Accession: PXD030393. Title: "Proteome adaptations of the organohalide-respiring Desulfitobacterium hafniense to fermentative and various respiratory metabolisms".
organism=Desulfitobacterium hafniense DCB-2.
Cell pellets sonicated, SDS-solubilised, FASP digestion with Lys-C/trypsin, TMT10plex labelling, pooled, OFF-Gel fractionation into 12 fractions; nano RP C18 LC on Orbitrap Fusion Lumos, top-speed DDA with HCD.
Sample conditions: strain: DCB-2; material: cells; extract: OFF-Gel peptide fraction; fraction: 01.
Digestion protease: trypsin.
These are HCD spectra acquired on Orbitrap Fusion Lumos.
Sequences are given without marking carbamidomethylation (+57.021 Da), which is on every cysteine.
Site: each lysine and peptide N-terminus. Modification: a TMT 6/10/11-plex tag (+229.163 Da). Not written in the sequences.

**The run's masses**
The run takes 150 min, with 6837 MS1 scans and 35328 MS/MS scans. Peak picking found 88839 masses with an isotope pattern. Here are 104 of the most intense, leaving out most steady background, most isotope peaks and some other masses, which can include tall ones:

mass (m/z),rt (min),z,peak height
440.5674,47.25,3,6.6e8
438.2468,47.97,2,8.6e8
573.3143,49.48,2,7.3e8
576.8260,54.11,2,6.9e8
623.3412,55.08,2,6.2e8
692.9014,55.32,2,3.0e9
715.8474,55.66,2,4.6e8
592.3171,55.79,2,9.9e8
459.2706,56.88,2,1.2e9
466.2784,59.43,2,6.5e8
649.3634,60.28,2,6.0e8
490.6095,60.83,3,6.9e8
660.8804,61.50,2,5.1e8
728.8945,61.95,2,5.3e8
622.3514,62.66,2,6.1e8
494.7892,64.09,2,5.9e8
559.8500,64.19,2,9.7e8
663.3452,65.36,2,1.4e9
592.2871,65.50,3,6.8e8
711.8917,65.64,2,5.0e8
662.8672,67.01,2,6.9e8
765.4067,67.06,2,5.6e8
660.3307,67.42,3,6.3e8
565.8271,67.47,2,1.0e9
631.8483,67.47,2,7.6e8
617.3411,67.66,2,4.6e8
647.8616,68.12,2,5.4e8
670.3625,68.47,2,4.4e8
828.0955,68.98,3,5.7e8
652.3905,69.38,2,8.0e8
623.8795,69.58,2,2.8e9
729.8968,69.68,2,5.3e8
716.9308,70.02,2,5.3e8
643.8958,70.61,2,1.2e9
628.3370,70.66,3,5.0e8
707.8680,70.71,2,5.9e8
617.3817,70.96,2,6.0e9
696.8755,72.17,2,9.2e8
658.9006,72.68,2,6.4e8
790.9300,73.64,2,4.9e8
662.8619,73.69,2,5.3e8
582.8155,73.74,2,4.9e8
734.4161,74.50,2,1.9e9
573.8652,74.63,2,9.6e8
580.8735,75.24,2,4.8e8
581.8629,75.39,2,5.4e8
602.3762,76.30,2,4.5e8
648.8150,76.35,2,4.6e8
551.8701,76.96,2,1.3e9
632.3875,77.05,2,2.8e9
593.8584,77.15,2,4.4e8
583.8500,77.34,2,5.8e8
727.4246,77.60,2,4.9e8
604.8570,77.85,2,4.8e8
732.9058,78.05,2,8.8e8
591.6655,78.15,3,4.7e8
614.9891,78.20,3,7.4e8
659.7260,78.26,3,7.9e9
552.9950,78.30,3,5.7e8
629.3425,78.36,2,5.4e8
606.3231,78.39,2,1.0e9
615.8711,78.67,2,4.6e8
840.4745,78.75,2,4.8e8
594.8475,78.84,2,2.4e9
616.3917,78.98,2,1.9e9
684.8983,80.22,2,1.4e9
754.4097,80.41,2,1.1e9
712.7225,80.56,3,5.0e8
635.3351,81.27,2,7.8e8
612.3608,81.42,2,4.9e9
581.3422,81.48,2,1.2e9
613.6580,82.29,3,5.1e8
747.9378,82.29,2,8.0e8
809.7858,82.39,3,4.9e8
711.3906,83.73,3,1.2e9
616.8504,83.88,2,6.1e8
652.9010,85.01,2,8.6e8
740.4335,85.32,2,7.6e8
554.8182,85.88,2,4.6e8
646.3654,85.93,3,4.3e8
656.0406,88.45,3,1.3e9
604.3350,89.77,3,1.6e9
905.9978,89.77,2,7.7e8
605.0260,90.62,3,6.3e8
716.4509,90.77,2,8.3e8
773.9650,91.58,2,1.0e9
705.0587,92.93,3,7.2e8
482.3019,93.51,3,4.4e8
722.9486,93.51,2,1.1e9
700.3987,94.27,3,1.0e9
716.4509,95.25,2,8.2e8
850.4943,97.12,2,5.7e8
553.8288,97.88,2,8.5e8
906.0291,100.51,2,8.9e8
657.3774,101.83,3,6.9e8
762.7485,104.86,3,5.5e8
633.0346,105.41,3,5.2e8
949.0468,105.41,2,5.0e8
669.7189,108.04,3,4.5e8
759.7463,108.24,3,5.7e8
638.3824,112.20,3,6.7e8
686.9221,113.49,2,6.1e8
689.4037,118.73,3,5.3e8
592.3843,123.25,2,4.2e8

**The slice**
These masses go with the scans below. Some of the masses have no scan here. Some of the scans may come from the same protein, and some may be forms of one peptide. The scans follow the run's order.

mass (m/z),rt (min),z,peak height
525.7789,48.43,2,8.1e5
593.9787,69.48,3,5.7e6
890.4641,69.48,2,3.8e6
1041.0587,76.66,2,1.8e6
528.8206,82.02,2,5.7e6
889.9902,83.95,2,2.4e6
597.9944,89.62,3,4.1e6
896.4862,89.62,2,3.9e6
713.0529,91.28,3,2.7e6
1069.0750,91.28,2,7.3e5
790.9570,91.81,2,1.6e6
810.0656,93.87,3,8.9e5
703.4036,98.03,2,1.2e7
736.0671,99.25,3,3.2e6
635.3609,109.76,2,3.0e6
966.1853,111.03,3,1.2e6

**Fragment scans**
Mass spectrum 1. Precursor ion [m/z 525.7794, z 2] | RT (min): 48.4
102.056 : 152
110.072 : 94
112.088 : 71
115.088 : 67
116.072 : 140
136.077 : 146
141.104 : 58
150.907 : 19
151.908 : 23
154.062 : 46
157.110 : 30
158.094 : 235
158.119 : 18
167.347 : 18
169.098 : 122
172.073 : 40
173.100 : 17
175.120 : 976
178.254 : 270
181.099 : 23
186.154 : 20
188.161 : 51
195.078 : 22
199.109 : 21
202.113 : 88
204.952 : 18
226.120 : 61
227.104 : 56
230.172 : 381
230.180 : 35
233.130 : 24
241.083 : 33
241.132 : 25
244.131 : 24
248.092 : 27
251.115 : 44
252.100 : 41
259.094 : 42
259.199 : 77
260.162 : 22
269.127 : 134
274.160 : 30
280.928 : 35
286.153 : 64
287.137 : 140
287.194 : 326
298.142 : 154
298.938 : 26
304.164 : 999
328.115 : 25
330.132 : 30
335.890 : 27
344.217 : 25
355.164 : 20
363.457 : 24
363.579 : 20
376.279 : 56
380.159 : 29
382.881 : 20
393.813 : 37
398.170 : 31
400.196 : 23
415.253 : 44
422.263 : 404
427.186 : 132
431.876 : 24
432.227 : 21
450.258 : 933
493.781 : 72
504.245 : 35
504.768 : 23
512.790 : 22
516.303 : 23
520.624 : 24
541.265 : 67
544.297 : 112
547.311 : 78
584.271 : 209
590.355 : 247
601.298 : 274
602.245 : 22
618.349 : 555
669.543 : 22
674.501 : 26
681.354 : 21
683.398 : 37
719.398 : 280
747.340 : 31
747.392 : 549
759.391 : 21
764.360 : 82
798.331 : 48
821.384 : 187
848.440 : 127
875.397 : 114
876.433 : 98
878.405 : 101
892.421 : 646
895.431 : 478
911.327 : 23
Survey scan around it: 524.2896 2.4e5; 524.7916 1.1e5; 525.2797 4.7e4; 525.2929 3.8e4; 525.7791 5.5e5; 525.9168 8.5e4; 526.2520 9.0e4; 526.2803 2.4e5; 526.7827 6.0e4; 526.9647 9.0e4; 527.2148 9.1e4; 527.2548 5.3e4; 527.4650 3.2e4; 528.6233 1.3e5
Fragment assignments: y1 +R at 175.120 | y2 +E at 304.164 | y4 +AE at 504.245 | y5 +P at 601.298 | y6 +Y at 764.360 | b1 +G at 287.194 | b2 +Y at 450.258 | b3 +P at 547.311 | b4 +A at 618.349 | b5 +E at 747.392 | b6 +E at 876.433 | y1-H2O at 157.110 | y1-NH3 at 158.094 | y2-H2O at 286.153 | y2-NH3 at 287.137 | y5-NH3 at 584.271 | y6-NH3 at 747.340 | a1 at 259.199 | a2 at 422.263 | a4 at 590.355 | a5 at 719.398 | a6 at 848.440 | internal-PA-CO at 141.104 | internal-PA at 169.098 | internal-EE-H2O at 241.083 | internal-EE at 259.094 | internal-PAE at 298.142 | internal-AEE at 330.132 | internal-PAEE at 427.186 | immonium E at 102.056 | immonium R-NH3 at 112.088 | immonium Y at 136.077 | tag ion at 230.172
Ranking:
- GYPAEER, probability 0.98
From: Nitroreductase (Dhaf_0372, B8G1R6)

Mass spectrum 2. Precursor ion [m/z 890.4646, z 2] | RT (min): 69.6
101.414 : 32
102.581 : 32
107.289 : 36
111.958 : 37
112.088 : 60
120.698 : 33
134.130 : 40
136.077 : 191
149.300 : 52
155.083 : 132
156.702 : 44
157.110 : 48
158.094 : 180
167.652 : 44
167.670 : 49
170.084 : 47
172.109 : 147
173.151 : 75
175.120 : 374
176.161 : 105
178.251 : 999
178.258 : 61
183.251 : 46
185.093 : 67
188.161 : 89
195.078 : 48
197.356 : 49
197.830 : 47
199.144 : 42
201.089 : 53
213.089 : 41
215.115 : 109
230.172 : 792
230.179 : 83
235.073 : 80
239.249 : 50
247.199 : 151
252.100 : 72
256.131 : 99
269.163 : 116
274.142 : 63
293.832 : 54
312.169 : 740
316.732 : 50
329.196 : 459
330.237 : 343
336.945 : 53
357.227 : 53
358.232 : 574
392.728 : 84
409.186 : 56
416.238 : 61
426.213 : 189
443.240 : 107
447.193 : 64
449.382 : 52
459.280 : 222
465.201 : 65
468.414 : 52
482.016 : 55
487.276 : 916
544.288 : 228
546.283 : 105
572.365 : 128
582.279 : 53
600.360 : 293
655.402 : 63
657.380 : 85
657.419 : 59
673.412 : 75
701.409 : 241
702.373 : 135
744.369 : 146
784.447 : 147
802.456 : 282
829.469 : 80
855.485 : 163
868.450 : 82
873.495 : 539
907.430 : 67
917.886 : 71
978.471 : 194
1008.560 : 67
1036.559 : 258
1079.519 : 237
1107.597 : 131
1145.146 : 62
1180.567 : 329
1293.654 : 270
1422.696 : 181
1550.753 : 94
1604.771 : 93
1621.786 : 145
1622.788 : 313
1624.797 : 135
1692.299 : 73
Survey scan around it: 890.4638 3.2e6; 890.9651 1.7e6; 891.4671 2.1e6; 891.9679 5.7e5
Fragment assignments: y1 +R at 175.120 | y3 +PG at 329.196 | y4 +N at 443.240 | y5 +T at 544.288 | y7 +AE at 744.369 | y8 +Y at 907.430 | y9 +A at 978.471 | y10 +T at 1079.519 | y11 +T at 1180.567 | y12 +L at 1293.654 | y13 +E at 1422.696 | b1 +Q at 358.232 | b2 +E at 487.276 | b3 +L at 600.360 | b4 +T at 701.409 | b5 +T at 802.456 | b6 +A at 873.495 | b7 +Y at 1036.559 | b8 +A at 1107.597 | y1-H2O at 157.110 | y1-NH3 at 158.094 | y2-NH3 at 215.115 | y3-NH3 at 312.169 | y4-NH3 at 426.213 | y11-NH3^2 at 582.279 | b5-H2O at 784.447 | b6-H2O at 855.485 | a1 at 330.237 | a2 at 459.280 | a3 at 572.365 | a4 at 673.412 | a7 at 1008.560 | internal-PG at 155.083 | internal-AE at 201.089 | internal-TTA-H2O at 256.131 | internal-TTA at 274.142 | internal-YAET at 465.201 | immonium R-NH3 at 112.088 | immonium Y at 136.077 | tag ion at 230.172
Ranking:
- QELTTAYAETNPGR, probability 0.99
From: Nitroreductase (Dhaf_0372, B8G1R6)

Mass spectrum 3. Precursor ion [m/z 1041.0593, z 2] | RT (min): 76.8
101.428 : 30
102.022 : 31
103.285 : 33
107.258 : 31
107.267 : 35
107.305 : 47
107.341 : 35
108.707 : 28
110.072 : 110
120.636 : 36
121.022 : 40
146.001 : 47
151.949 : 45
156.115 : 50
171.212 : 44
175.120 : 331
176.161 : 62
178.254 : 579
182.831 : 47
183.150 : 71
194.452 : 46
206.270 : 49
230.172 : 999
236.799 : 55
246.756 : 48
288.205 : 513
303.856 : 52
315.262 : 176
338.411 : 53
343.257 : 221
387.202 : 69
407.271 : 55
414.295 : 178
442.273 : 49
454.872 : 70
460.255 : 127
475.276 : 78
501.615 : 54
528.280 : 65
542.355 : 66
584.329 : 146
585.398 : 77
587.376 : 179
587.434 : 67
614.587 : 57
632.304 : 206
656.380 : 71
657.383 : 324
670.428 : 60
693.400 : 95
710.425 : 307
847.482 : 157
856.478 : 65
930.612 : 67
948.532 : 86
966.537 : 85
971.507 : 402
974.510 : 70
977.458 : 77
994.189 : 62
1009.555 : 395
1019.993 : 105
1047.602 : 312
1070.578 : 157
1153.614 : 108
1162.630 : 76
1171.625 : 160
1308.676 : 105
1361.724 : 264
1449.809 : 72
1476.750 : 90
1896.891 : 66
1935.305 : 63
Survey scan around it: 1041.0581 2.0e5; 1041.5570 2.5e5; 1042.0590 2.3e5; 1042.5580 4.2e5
Fragment assignments: -
Ranking: unassigned

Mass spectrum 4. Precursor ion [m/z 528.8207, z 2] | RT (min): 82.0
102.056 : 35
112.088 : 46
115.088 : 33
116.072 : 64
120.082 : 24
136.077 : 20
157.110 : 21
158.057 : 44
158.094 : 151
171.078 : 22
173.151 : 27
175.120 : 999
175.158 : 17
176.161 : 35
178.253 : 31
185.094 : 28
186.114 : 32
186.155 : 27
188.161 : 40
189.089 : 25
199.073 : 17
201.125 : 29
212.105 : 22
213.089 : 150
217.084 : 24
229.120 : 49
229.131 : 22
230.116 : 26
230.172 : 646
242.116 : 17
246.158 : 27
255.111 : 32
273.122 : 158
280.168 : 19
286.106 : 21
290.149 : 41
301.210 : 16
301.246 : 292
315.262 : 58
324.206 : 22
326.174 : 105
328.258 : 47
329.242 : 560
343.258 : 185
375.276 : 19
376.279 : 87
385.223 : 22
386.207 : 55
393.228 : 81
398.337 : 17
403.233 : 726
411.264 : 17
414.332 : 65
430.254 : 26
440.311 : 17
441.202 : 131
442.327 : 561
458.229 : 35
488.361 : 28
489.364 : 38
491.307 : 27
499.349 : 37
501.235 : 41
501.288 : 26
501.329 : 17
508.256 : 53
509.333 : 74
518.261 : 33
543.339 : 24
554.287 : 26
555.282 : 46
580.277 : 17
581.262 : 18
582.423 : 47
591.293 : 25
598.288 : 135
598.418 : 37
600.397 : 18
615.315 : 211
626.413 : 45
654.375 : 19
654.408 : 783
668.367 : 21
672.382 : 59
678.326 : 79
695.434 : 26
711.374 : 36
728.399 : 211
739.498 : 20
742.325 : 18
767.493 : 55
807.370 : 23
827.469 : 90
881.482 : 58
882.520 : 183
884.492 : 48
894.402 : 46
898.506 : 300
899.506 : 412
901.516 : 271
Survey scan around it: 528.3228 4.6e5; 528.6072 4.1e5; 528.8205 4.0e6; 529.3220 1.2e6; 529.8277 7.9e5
Fragment assignments: y1 +R at 175.120 | y2 +D at 290.149 | y3 +L at 403.233 | y4 +D at 518.261 | y5 +P at 615.315 | y6 +L at 728.399 | b1 +V at 329.242 | b2 +L at 442.327 | b4 +PD at 654.408 | b5 +L at 767.493 | b6 +D at 882.520 | y1-H2O at 157.110 | y1-NH3 at 158.094 | y2-NH3 at 273.122 | y3-H2O at 385.223 | y3-NH3 at 386.207 | y4-NH3 at 501.235 | y5-NH3 at 598.288 | y6-NH3 at 711.374 | a1 at 301.246 | a2 at 414.332 | a4 at 626.413 | a5 at 739.498 | internal-PD-CO at 185.094 | internal-DL-CO at 201.125 | internal-PD at 213.089 | internal-DL at 229.120 | internal-LPD at 326.174 | internal-PDLD at 441.202 | immonium R-NH3 at 112.088 | tag ion at 230.172
Ranking:
- VLPDLDR, probability 0.99
From: Prokaryotic membrane lipoprotein lipid attachment site profile (Dhaf_1643, B8FPG4)

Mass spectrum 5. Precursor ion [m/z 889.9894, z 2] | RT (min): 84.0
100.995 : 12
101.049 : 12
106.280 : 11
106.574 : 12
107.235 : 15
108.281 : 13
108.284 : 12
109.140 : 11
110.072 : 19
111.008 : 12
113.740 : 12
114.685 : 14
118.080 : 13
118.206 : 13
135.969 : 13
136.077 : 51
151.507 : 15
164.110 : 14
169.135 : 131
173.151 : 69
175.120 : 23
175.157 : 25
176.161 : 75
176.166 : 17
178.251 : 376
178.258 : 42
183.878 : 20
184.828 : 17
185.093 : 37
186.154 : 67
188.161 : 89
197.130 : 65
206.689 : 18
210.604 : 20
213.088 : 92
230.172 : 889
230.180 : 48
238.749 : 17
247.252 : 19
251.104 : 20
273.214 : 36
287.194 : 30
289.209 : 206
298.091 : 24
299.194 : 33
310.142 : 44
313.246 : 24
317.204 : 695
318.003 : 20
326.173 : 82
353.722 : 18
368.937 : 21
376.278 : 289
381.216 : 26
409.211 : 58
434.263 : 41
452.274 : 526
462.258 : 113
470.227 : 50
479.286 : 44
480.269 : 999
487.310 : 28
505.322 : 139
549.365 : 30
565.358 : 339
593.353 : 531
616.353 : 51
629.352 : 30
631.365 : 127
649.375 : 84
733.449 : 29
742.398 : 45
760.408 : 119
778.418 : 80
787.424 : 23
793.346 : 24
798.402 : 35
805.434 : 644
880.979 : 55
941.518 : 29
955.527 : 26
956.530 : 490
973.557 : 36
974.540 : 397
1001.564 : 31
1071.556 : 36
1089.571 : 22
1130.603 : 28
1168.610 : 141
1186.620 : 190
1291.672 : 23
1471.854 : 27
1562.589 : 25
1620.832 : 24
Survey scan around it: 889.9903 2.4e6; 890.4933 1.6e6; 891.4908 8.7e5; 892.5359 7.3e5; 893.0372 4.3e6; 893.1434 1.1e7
Fragment assignments: -
Ranking: none found

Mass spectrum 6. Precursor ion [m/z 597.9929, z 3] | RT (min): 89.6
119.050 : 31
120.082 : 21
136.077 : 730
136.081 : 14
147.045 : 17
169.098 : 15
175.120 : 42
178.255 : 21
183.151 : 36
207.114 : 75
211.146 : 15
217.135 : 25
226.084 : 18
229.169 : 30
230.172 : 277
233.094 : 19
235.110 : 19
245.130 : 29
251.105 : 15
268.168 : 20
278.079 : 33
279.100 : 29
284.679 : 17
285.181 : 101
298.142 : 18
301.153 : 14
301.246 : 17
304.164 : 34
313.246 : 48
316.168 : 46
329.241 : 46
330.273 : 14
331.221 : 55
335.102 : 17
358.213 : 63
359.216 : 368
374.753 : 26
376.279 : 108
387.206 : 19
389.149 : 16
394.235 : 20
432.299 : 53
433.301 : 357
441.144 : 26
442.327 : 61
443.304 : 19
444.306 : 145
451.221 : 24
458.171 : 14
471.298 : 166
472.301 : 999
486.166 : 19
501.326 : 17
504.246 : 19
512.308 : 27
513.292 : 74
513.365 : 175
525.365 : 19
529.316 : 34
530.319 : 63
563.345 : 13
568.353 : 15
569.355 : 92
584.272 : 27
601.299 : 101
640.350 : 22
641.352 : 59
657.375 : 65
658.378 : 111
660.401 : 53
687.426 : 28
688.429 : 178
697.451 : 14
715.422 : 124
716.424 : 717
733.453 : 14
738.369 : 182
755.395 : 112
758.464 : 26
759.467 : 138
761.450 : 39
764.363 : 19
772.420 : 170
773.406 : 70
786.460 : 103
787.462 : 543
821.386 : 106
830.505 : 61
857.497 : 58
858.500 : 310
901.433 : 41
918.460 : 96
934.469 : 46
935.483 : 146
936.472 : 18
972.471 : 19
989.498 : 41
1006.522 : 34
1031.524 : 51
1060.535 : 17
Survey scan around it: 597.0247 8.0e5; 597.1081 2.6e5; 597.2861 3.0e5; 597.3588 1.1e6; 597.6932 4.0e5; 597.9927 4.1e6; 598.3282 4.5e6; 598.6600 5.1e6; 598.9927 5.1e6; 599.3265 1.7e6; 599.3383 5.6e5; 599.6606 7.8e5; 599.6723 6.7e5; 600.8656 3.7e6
Relative to scan 1, the neutral mass is about 741.41 Da heavier. Recurring here: scan 1's y1, y2, y4, y5 and y6.
Fragment assignments: y1 +R at 175.120 | y2 +E at 304.164 | y4 +AE at 504.246 | y5 +P at 601.299 | y5^2 at 301.153 | y6 +Y at 764.363 | y7 +G at 821.386 | y8 +L at 934.469 | y9 +P at 1031.524 | b1 +V at 329.241 | b2 +L at 442.327 | b3 +A at 513.365 | b4 +M[+15.9949] at 660.401 | b5 +T at 761.450 | b6 +P at 858.500 | y5-NH3 at 584.272 | b5-CH4SO at 697.451 | a1 at 301.246 | a5 at 733.453 | a6 at 830.505 | internal-PLG at 268.168 | internal-PAE at 298.142 | immonium Y at 136.077 | tag ion at 230.172
Ranking:
- VLAM[+15.9949]TPLGYPAEER, probability 0.99
From: Nitroreductase (Dhaf_0372, B8G1R6)

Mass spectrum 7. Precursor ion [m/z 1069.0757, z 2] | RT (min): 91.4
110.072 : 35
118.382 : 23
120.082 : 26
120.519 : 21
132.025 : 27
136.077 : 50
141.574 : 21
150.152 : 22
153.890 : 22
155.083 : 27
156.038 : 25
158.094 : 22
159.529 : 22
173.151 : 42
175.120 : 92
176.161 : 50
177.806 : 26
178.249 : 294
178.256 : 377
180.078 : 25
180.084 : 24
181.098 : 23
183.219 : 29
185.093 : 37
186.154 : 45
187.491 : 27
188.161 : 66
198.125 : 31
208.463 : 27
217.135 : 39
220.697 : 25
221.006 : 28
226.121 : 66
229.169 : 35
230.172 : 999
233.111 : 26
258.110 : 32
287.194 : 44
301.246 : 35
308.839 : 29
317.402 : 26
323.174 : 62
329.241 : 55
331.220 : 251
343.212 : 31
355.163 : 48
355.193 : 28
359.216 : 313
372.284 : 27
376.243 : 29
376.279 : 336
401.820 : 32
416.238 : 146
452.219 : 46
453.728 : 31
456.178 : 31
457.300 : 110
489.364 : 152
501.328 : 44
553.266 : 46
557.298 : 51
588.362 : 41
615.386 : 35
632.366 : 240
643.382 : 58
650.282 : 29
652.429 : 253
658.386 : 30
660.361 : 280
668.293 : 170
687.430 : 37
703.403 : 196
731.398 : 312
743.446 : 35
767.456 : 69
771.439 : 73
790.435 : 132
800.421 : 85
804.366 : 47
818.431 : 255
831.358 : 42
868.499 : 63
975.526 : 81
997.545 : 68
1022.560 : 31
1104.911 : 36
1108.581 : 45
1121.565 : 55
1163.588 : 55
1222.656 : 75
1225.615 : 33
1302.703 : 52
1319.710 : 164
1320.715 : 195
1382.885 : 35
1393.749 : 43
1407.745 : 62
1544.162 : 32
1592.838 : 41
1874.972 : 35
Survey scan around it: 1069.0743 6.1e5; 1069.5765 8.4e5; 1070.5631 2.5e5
Fragment assignments: y1 +K at 376.279 | y2 +L at 489.364 | y3 +Y at 652.429 | y4 +D at 767.456 | y5 +T at 868.499 | y6 +E at 997.545 | y8 +PQ at 1222.656 | y9 +P at 1319.710 | b1 +E at 359.216 | b2 +G at 416.238 | b4 +PF at 660.361 | b5 +A at 731.398 | b6 +S at 818.431 | y7-NH3 at 1108.581 | b6-H2O at 800.421 | a1 at 331.220 | a4 at 632.366 | a5 at 703.403 | a6 at 790.435 | internal-PPQ at 323.174 | internal-PQE at 355.163 | internal-PPQE at 452.219 | internal-PPQET at 553.266 | internal-PPQETD at 668.293 | immonium F at 120.082 | immonium Y at 136.077 | tag ion at 230.172 | y9 13C at 1320.715
Ranking:
- EGPFASPPQETDYLK, probability 0.99
From: Prokaryotic membrane lipoprotein lipid attachment site profile (Dhaf_1643, B8FPG4)

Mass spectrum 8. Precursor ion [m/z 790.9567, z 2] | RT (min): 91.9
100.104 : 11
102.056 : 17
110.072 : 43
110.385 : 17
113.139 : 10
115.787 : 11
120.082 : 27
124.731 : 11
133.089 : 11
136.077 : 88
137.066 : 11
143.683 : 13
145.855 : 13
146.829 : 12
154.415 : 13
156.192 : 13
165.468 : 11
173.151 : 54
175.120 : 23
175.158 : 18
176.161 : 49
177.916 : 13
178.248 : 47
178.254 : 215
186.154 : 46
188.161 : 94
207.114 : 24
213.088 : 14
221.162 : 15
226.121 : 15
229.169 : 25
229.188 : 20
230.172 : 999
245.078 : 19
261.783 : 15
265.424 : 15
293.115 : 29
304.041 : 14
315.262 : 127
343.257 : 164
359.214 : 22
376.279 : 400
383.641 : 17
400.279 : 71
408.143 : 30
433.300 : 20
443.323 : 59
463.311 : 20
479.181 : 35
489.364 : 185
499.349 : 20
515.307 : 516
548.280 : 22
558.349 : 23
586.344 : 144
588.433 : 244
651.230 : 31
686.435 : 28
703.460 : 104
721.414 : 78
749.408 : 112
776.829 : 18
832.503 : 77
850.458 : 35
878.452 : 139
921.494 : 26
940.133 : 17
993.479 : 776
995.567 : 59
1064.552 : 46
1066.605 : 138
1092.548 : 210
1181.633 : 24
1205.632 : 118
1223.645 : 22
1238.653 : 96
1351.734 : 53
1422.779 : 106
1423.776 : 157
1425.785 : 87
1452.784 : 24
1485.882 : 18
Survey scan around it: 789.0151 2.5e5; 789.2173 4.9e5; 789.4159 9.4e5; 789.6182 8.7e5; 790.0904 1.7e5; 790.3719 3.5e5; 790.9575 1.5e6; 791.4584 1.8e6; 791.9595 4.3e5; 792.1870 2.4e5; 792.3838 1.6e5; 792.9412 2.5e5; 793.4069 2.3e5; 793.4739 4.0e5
Fragment assignments: y1 +K at 376.279 | y2 +I at 489.364 | y3 +V at 588.433 | y4 +D at 703.460 | y5 +E at 832.503 | y6 +Y at 995.567 | y7 +A at 1066.605 | y8 +D at 1181.633 | y9 +G at 1238.653 | b1 +L at 343.257 | b2 +G at 400.279 | b3 +D at 515.307 | b4 +A at 586.344 | b5 +Y at 749.408 | b6 +E at 878.452 | b7 +D at 993.479 | b8 +V at 1092.548 | b9 +I at 1205.632 | y4-NH3 at 686.435 | a1 at 315.262 | a4 at 558.349 | a5 at 721.414 | a6 at 850.458 | a8 at 1064.552 | internal-ED at 245.078 | internal-YE at 293.115 | internal-YED at 408.143 | internal-DAYE at 479.181 | immonium E at 102.056 | immonium Y at 136.077 | tag ion at 230.172
Ranking:
- LGDAYEDVIK, probability 0.99
From: Prokaryotic membrane lipoprotein lipid attachment site profile (Dhaf_1643, B8FPG4)

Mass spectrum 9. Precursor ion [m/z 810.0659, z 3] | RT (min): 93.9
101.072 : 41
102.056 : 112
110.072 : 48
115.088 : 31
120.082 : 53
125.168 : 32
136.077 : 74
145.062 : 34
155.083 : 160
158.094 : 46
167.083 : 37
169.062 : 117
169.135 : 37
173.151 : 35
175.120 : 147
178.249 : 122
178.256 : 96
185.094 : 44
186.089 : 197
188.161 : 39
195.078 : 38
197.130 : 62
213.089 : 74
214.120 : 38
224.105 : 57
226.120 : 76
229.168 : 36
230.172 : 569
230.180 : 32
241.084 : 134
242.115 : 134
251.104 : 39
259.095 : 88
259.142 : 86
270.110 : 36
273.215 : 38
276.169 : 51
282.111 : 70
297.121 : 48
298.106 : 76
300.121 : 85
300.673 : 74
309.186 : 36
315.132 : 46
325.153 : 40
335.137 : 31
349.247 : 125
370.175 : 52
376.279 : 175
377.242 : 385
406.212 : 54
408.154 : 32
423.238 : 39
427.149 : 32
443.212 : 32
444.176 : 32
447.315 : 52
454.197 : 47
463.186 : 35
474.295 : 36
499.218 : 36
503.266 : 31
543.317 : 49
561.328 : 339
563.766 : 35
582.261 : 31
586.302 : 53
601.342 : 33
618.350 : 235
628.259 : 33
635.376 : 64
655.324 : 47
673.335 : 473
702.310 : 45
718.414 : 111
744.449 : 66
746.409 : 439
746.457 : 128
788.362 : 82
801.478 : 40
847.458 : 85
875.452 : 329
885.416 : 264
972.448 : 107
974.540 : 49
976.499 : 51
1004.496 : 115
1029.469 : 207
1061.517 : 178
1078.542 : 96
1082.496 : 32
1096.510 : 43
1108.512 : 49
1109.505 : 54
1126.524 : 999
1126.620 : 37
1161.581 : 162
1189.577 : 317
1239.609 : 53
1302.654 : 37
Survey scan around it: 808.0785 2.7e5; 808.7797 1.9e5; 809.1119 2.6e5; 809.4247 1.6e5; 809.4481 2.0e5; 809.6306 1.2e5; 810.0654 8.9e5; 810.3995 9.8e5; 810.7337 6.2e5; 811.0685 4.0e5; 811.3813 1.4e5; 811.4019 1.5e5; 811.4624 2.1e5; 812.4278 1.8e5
Fragment assignments: y1 +R at 175.120 | y2 +T at 276.169 | y3 +F at 423.238 | y4 +Y at 586.302 | y5 +S at 673.335 | y6 +D at 788.362 | y7 +P at 885.416 | y7^2 at 443.212 | y8 +S at 972.448 | y9 +G at 1029.469 | y10 +P at 1126.524 | y10^2 at 563.766 | y11 +L at 1239.609 | b1 +F at 377.242 | b2 +P at 474.295 | b3 +S at 561.328 | b4 +G at 618.350 | b5 +Q at 746.409 | b6 +E at 875.452 | b7 +E at 1004.496 | b8 +G at 1061.517 | b9 +Q at 1189.577 | b10 +L at 1302.654 | y1-NH3 at 158.094 | y2-NH3 at 259.142 | y3-NH3 at 406.212 | y5-H2O at 655.324 | y10-H2O at 1108.512 | y10-NH3 at 1109.505 | b3-H2O at 543.317 | a1 at 349.247 | a5 at 718.414 | a6 at 847.458 | a7 at 976.499 | a9 at 1161.581 | internal-SG at 145.062 | internal-PG at 155.083 | internal-PS-H2O at 167.083 | internal-PS at 185.094 | internal-GQ at 186.089 | internal-PD at 213.089 | internal-PSG-H2O at 224.105 | internal-EE-H2O at 241.084 | internal-PSG at 242.115 | internal-SY at 251.104 | internal-EE at 259.095 | internal-SPD-H2O at 282.111 | internal-GQE-H2O at 297.121 | internal-SPD at 300.121 | internal-GQE at 315.132 | internal-PSGQ at 370.175 | internal-GQEE at 444.176 | internal-PGSPD at 454.197 | internal-PDSY at 463.186 | internal-SYFT at 499.218 | internal-PSGQEE at 628.259 | immonium Q at 101.072 | immonium E at 102.056 | immonium F at 120.082 | immonium Y at 136.077 | tag ion at 230.172
Ranking:
- FPSGQEEGQLPGSPDSYFTR, probability 0.99
From: Prokaryotic membrane lipoprotein lipid attachment site profile (Dhaf_1643, B8FPG4)

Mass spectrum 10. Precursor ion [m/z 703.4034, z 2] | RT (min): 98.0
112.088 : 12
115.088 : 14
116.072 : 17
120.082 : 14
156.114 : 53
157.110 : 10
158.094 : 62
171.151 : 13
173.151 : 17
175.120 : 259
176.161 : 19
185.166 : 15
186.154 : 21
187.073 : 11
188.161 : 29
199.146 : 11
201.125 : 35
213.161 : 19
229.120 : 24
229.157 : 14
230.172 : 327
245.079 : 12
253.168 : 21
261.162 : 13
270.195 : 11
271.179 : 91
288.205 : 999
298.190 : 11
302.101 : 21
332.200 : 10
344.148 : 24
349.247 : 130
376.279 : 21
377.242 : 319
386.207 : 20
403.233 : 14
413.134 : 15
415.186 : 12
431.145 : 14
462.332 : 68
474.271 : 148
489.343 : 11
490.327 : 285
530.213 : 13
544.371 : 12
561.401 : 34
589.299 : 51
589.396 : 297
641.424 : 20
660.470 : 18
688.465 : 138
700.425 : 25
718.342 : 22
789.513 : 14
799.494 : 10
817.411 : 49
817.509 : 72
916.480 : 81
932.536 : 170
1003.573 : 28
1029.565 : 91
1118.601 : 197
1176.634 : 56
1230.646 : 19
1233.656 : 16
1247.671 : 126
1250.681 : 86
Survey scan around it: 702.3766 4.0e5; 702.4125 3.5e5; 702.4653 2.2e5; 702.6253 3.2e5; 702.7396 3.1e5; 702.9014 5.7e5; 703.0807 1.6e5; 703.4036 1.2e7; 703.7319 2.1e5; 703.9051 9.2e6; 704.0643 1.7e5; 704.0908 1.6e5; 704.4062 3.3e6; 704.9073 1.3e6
Fragment assignments: y1 +R at 175.120 | y2 +L at 288.205 | y3 +D at 403.233 | y4 +A at 474.271 | y5 +D at 589.299 | y6 +E at 718.342 | y7 +V at 817.411 | y8 +V at 916.480 | y9 +I at 1029.565 | b1 +F at 377.242 | b2 +I at 490.327 | b3 +V at 589.396 | b4 +V at 688.465 | b5 +E at 817.509 | b6 +D at 932.536 | b7 +A at 1003.573 | b8 +D at 1118.601 | y1-H2O at 157.110 | y1-NH3 at 158.094 | y2-H2O at 270.195 | y2-NH3 at 271.179 | y3-NH3 at 386.207 | b5-H2O at 799.494 | a1 at 349.247 | a2 at 462.332 | a3 at 561.401 | a4 at 660.470 | a5 at 789.513 | internal-VV-CO at 171.151 | internal-IV-CO at 185.166 | internal-DA at 187.073 | internal-VV at 199.146 | internal-VE-CO at 201.125 | internal-IV at 213.161 | internal-VE at 229.120 | internal-ED at 245.079 | internal-DAD at 302.101 | internal-VED at 344.148 | internal-VEDA at 415.186 | internal-EDAD at 431.145 | immonium R-NH3 at 112.088 | immonium F at 120.082 | tag ion at 230.172
Ranking:
- FIVVEDADLR, probability 0.99
From: Nitroreductase (Dhaf_0372, B8G1R6)

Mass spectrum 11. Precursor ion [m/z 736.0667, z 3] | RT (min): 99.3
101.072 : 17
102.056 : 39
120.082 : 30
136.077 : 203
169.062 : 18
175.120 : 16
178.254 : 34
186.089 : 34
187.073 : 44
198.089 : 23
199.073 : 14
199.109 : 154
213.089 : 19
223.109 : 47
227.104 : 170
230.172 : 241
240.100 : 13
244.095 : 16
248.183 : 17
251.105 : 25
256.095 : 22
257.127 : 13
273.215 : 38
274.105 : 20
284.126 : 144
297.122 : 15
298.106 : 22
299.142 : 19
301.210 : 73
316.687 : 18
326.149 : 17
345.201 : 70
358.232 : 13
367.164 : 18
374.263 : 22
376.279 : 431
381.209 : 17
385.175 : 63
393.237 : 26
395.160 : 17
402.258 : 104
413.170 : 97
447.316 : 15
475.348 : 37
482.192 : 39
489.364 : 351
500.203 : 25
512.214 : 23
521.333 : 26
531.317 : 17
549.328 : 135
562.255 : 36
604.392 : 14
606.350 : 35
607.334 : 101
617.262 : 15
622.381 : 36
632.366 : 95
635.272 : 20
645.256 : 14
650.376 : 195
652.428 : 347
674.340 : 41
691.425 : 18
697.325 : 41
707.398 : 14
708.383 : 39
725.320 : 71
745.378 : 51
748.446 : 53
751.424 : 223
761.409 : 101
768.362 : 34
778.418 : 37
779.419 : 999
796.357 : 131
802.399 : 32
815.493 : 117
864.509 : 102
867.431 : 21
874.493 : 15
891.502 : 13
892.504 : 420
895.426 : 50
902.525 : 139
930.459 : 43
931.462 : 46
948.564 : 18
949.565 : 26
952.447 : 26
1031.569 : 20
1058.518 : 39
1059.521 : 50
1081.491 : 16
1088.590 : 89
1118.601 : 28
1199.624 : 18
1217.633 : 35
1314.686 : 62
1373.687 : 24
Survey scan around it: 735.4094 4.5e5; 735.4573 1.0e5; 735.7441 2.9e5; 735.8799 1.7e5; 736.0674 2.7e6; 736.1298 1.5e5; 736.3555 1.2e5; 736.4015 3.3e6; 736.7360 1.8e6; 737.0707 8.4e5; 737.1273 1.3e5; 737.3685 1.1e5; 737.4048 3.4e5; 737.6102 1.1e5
Fragment assignments: y1 +K at 376.279 | y2 +L at 489.364 | y3 +Y at 652.428 | y4 +Y at 815.493 | y5 +S at 902.525 | y6 +E at 1031.569 | y7 +G at 1088.590 | y8 +E at 1217.633 | y9 +P at 1314.686 | b1 +A at 301.210 | b2 +T at 402.258 | b3 +F at 549.328 | b4 +T at 650.376 | b5 +E at 779.419 | b6 +I at 892.504 | b8 +PE at 1118.601 | y8-H2O at 1199.624 | b3-H2O at 531.317 | b4-H2O at 632.366 | b5-H2O at 761.409 | b6-H2O at 874.493 | b11-H2O at 1373.687 | a1 at 273.215 | a2 at 374.263 | a3 at 521.333 | a4 at 622.381 | a5 at 751.424 | a6 at 864.509 | internal-EG-H2O at 169.062 | internal-EG at 187.073 | internal-PE-CO at 199.109 | internal-SY-CO at 223.109 | internal-PE at 227.104 | internal-SY at 251.105 | internal-GES-H2O at 256.095 | internal-GES at 274.105 | internal-PEG at 284.126 | internal-PEGE at 413.170 | internal-PEGES at 500.203 | immonium E at 102.056 | immonium F at 120.082 | immonium Y at 136.077 | tag ion at 230.172
Ranking:
- ATFTEIPEGESYYLK, probability 0.99
From: Prokaryotic membrane lipoprotein lipid attachment site profile (Dhaf_1643, B8FPG4)

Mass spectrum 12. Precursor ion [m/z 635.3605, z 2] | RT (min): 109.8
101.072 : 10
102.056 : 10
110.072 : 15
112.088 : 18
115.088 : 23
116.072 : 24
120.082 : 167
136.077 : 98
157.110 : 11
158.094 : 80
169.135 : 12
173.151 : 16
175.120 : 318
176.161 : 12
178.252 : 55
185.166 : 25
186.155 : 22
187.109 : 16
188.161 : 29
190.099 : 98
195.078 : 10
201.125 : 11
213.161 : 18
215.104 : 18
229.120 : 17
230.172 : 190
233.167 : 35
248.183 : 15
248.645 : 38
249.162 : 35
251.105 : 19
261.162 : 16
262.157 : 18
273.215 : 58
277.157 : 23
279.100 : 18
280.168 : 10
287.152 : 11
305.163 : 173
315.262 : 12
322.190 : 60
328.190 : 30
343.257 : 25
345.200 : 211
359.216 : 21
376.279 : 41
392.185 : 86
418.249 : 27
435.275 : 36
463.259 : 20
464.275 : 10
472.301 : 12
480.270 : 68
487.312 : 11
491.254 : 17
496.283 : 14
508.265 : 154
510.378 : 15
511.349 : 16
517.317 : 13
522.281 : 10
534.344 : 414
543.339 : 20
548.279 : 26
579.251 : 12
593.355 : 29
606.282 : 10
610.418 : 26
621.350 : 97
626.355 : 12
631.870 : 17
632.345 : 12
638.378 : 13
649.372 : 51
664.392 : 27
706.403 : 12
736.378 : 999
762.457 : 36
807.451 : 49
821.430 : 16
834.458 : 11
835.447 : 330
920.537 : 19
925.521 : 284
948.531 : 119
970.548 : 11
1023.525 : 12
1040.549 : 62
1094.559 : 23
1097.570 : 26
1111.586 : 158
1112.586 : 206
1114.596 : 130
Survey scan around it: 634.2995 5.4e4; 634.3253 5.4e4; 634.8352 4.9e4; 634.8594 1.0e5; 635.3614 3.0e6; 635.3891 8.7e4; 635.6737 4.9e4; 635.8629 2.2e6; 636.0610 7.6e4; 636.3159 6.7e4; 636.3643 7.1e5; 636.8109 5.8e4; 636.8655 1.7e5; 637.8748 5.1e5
Fragment assignments: y1 +R at 175.120 | y2 +F at 322.190 | y3 +I at 435.275 | y4 +V at 534.344 | y5 +D at 649.372 | y6 +L at 762.457 | y7 +Y at 925.521 | b1 +D at 345.200 | b2 +Y at 508.265 | b3 +L at 621.350 | b4 +D at 736.378 | b5 +V at 835.447 | b6 +I at 948.531 | y1-H2O at 157.110 | y1-NH3 at 158.094 | y2-NH3 at 305.163 | y3-NH3 at 418.249 | y4-NH3 at 517.317 | y5-NH3 at 632.345 | a2 at 480.270 | a3 at 593.355 | a5 at 807.451 | a6 at 920.537 | parent-H2O^2 at 626.355 | internal-VI-CO at 185.166 | internal-DV-CO at 187.109 | internal-LD-CO at 201.125 | internal-VI at 213.161 | internal-DV at 215.104 | internal-LD at 229.120 | internal-IF-CO at 233.167 | internal-YL-CO at 249.162 | internal-IF at 261.162 | internal-YL at 277.157 | internal-LDV at 328.190 | internal-YLD at 392.185 | internal-YLDV at 491.254 | immonium R-NH3 at 112.088 | immonium F at 120.082 | immonium Y at 136.077 | tag ion at 230.172
Ranking:
- DYLDVIFR, probability 0.99
From: Prokaryotic membrane lipoprotein lipid attachment site profile (Dhaf_1643, B8FPG4)

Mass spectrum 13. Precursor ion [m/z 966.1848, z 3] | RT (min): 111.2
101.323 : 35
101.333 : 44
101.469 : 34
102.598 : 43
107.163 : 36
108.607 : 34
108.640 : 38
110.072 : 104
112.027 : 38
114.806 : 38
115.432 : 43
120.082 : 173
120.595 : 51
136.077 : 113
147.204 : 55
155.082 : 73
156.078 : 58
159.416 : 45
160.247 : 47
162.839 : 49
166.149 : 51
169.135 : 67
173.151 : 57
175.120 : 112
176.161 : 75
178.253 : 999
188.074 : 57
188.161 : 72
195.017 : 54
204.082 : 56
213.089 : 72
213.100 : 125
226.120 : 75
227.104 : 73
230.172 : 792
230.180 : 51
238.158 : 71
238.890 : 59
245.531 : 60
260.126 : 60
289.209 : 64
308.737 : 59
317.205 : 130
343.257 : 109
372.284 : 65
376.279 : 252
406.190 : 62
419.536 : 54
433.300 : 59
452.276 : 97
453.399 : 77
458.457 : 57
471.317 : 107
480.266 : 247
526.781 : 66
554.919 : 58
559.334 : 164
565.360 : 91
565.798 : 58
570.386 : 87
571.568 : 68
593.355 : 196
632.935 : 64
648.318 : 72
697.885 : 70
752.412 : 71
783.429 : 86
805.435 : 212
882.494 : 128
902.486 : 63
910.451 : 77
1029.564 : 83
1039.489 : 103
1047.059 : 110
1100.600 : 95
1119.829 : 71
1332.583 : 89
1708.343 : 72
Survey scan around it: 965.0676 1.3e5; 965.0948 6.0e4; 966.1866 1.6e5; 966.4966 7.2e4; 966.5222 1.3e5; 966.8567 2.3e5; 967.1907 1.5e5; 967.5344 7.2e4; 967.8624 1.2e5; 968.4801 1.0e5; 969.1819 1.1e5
Fragment assignments: y1 +R at 175.120 | y3 +CA at 406.190 | y5 +LE at 648.318 | y7 +YV at 910.451 | y8 +E at 1039.489 | b1 +S at 317.205 | b2 +Y at 480.266 | b3 +L at 593.355 | b5 +PD at 805.435 | b6 +P at 902.486 | a1 at 289.209 | a2 at 452.276 | a3 at 565.360 | immonium Y at 136.077 | tag ion at 230.172
Ranking:
- SYLPDPVEQEKLEYVLECAR, probability 0.99
From: Nitroreductase (Dhaf_0372, B8G1R6)
Likely interfering peptide: NPPSTGVFALESVTATSADTFTVK, charge 3, m/z 966.86; its peaks: y1 at 376.279 | b6 at 783.429 | b7 at 882.494 | b8 at 1029.564 | b9 at 1100.600

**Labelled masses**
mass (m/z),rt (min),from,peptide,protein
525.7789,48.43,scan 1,GYPAEER,Nitroreductase (B8G1R6)
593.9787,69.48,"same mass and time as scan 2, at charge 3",QELTTAYAETNPGR,Nitroreductase (B8G1R6)
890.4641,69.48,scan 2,QELTTAYAETNPGR,Nitroreductase (B8G1R6)
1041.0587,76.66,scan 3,not assigned,-
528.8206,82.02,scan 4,VLPDLDR,Prokaryotic membrane lipoprotein lipid attachment site profile (B8FPG4)
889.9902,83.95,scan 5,not assigned,-
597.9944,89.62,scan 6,VLAM[+15.9949]TPLGYPAEER,Nitroreductase (B8G1R6)
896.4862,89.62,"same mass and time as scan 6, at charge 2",VLAM[+15.9949]TPLGYPAEER,Nitroreductase (B8G1R6)
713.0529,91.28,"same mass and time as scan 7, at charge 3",EGPFASPPQETDYLK,Prokaryotic membrane lipoprotein lipid attachment site profile (B8FPG4)
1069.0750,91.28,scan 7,EGPFASPPQETDYLK,Prokaryotic membrane lipoprotein lipid attachment site profile (B8FPG4)
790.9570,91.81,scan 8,LGDAYEDVIK,Prokaryotic membrane lipoprotein lipid attachment site profile (B8FPG4)
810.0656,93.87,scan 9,FPSGQEEGQLPGSPDSYFTR,Prokaryotic membrane lipoprotein lipid attachment site profile (B8FPG4)
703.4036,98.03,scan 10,FIVVEDADLR,Nitroreductase (B8G1R6)
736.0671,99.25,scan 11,ATFTEIPEGESYYLK,Prokaryotic membrane lipoprotein lipid attachment site profile (B8FPG4)
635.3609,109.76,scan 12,DYLDVIFR,Prokaryotic membrane lipoprotein lipid attachment site profile (B8FPG4)
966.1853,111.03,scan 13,SYLPDPVEQEKLEYVLECAR,Nitroreductase (B8G1R6)

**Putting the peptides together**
- Scans 1, 2, 6, 10 and 13: 5 peptides of Nitroreductase (Dhaf_0372, B8G1R6). These scans cover residues 15-34, 47-70 and 143-156 of its 178 residues.
- Scans 4, 7, 8, 9, 11 and 12: 6 peptides of Prokaryotic membrane lipoprotein lipid attachment site profile (Dhaf_1643, B8FPG4). These scans cover residues 206-212, 231-245, 255-269, 346-353, 357-366 and 368-387 of its 427 residues.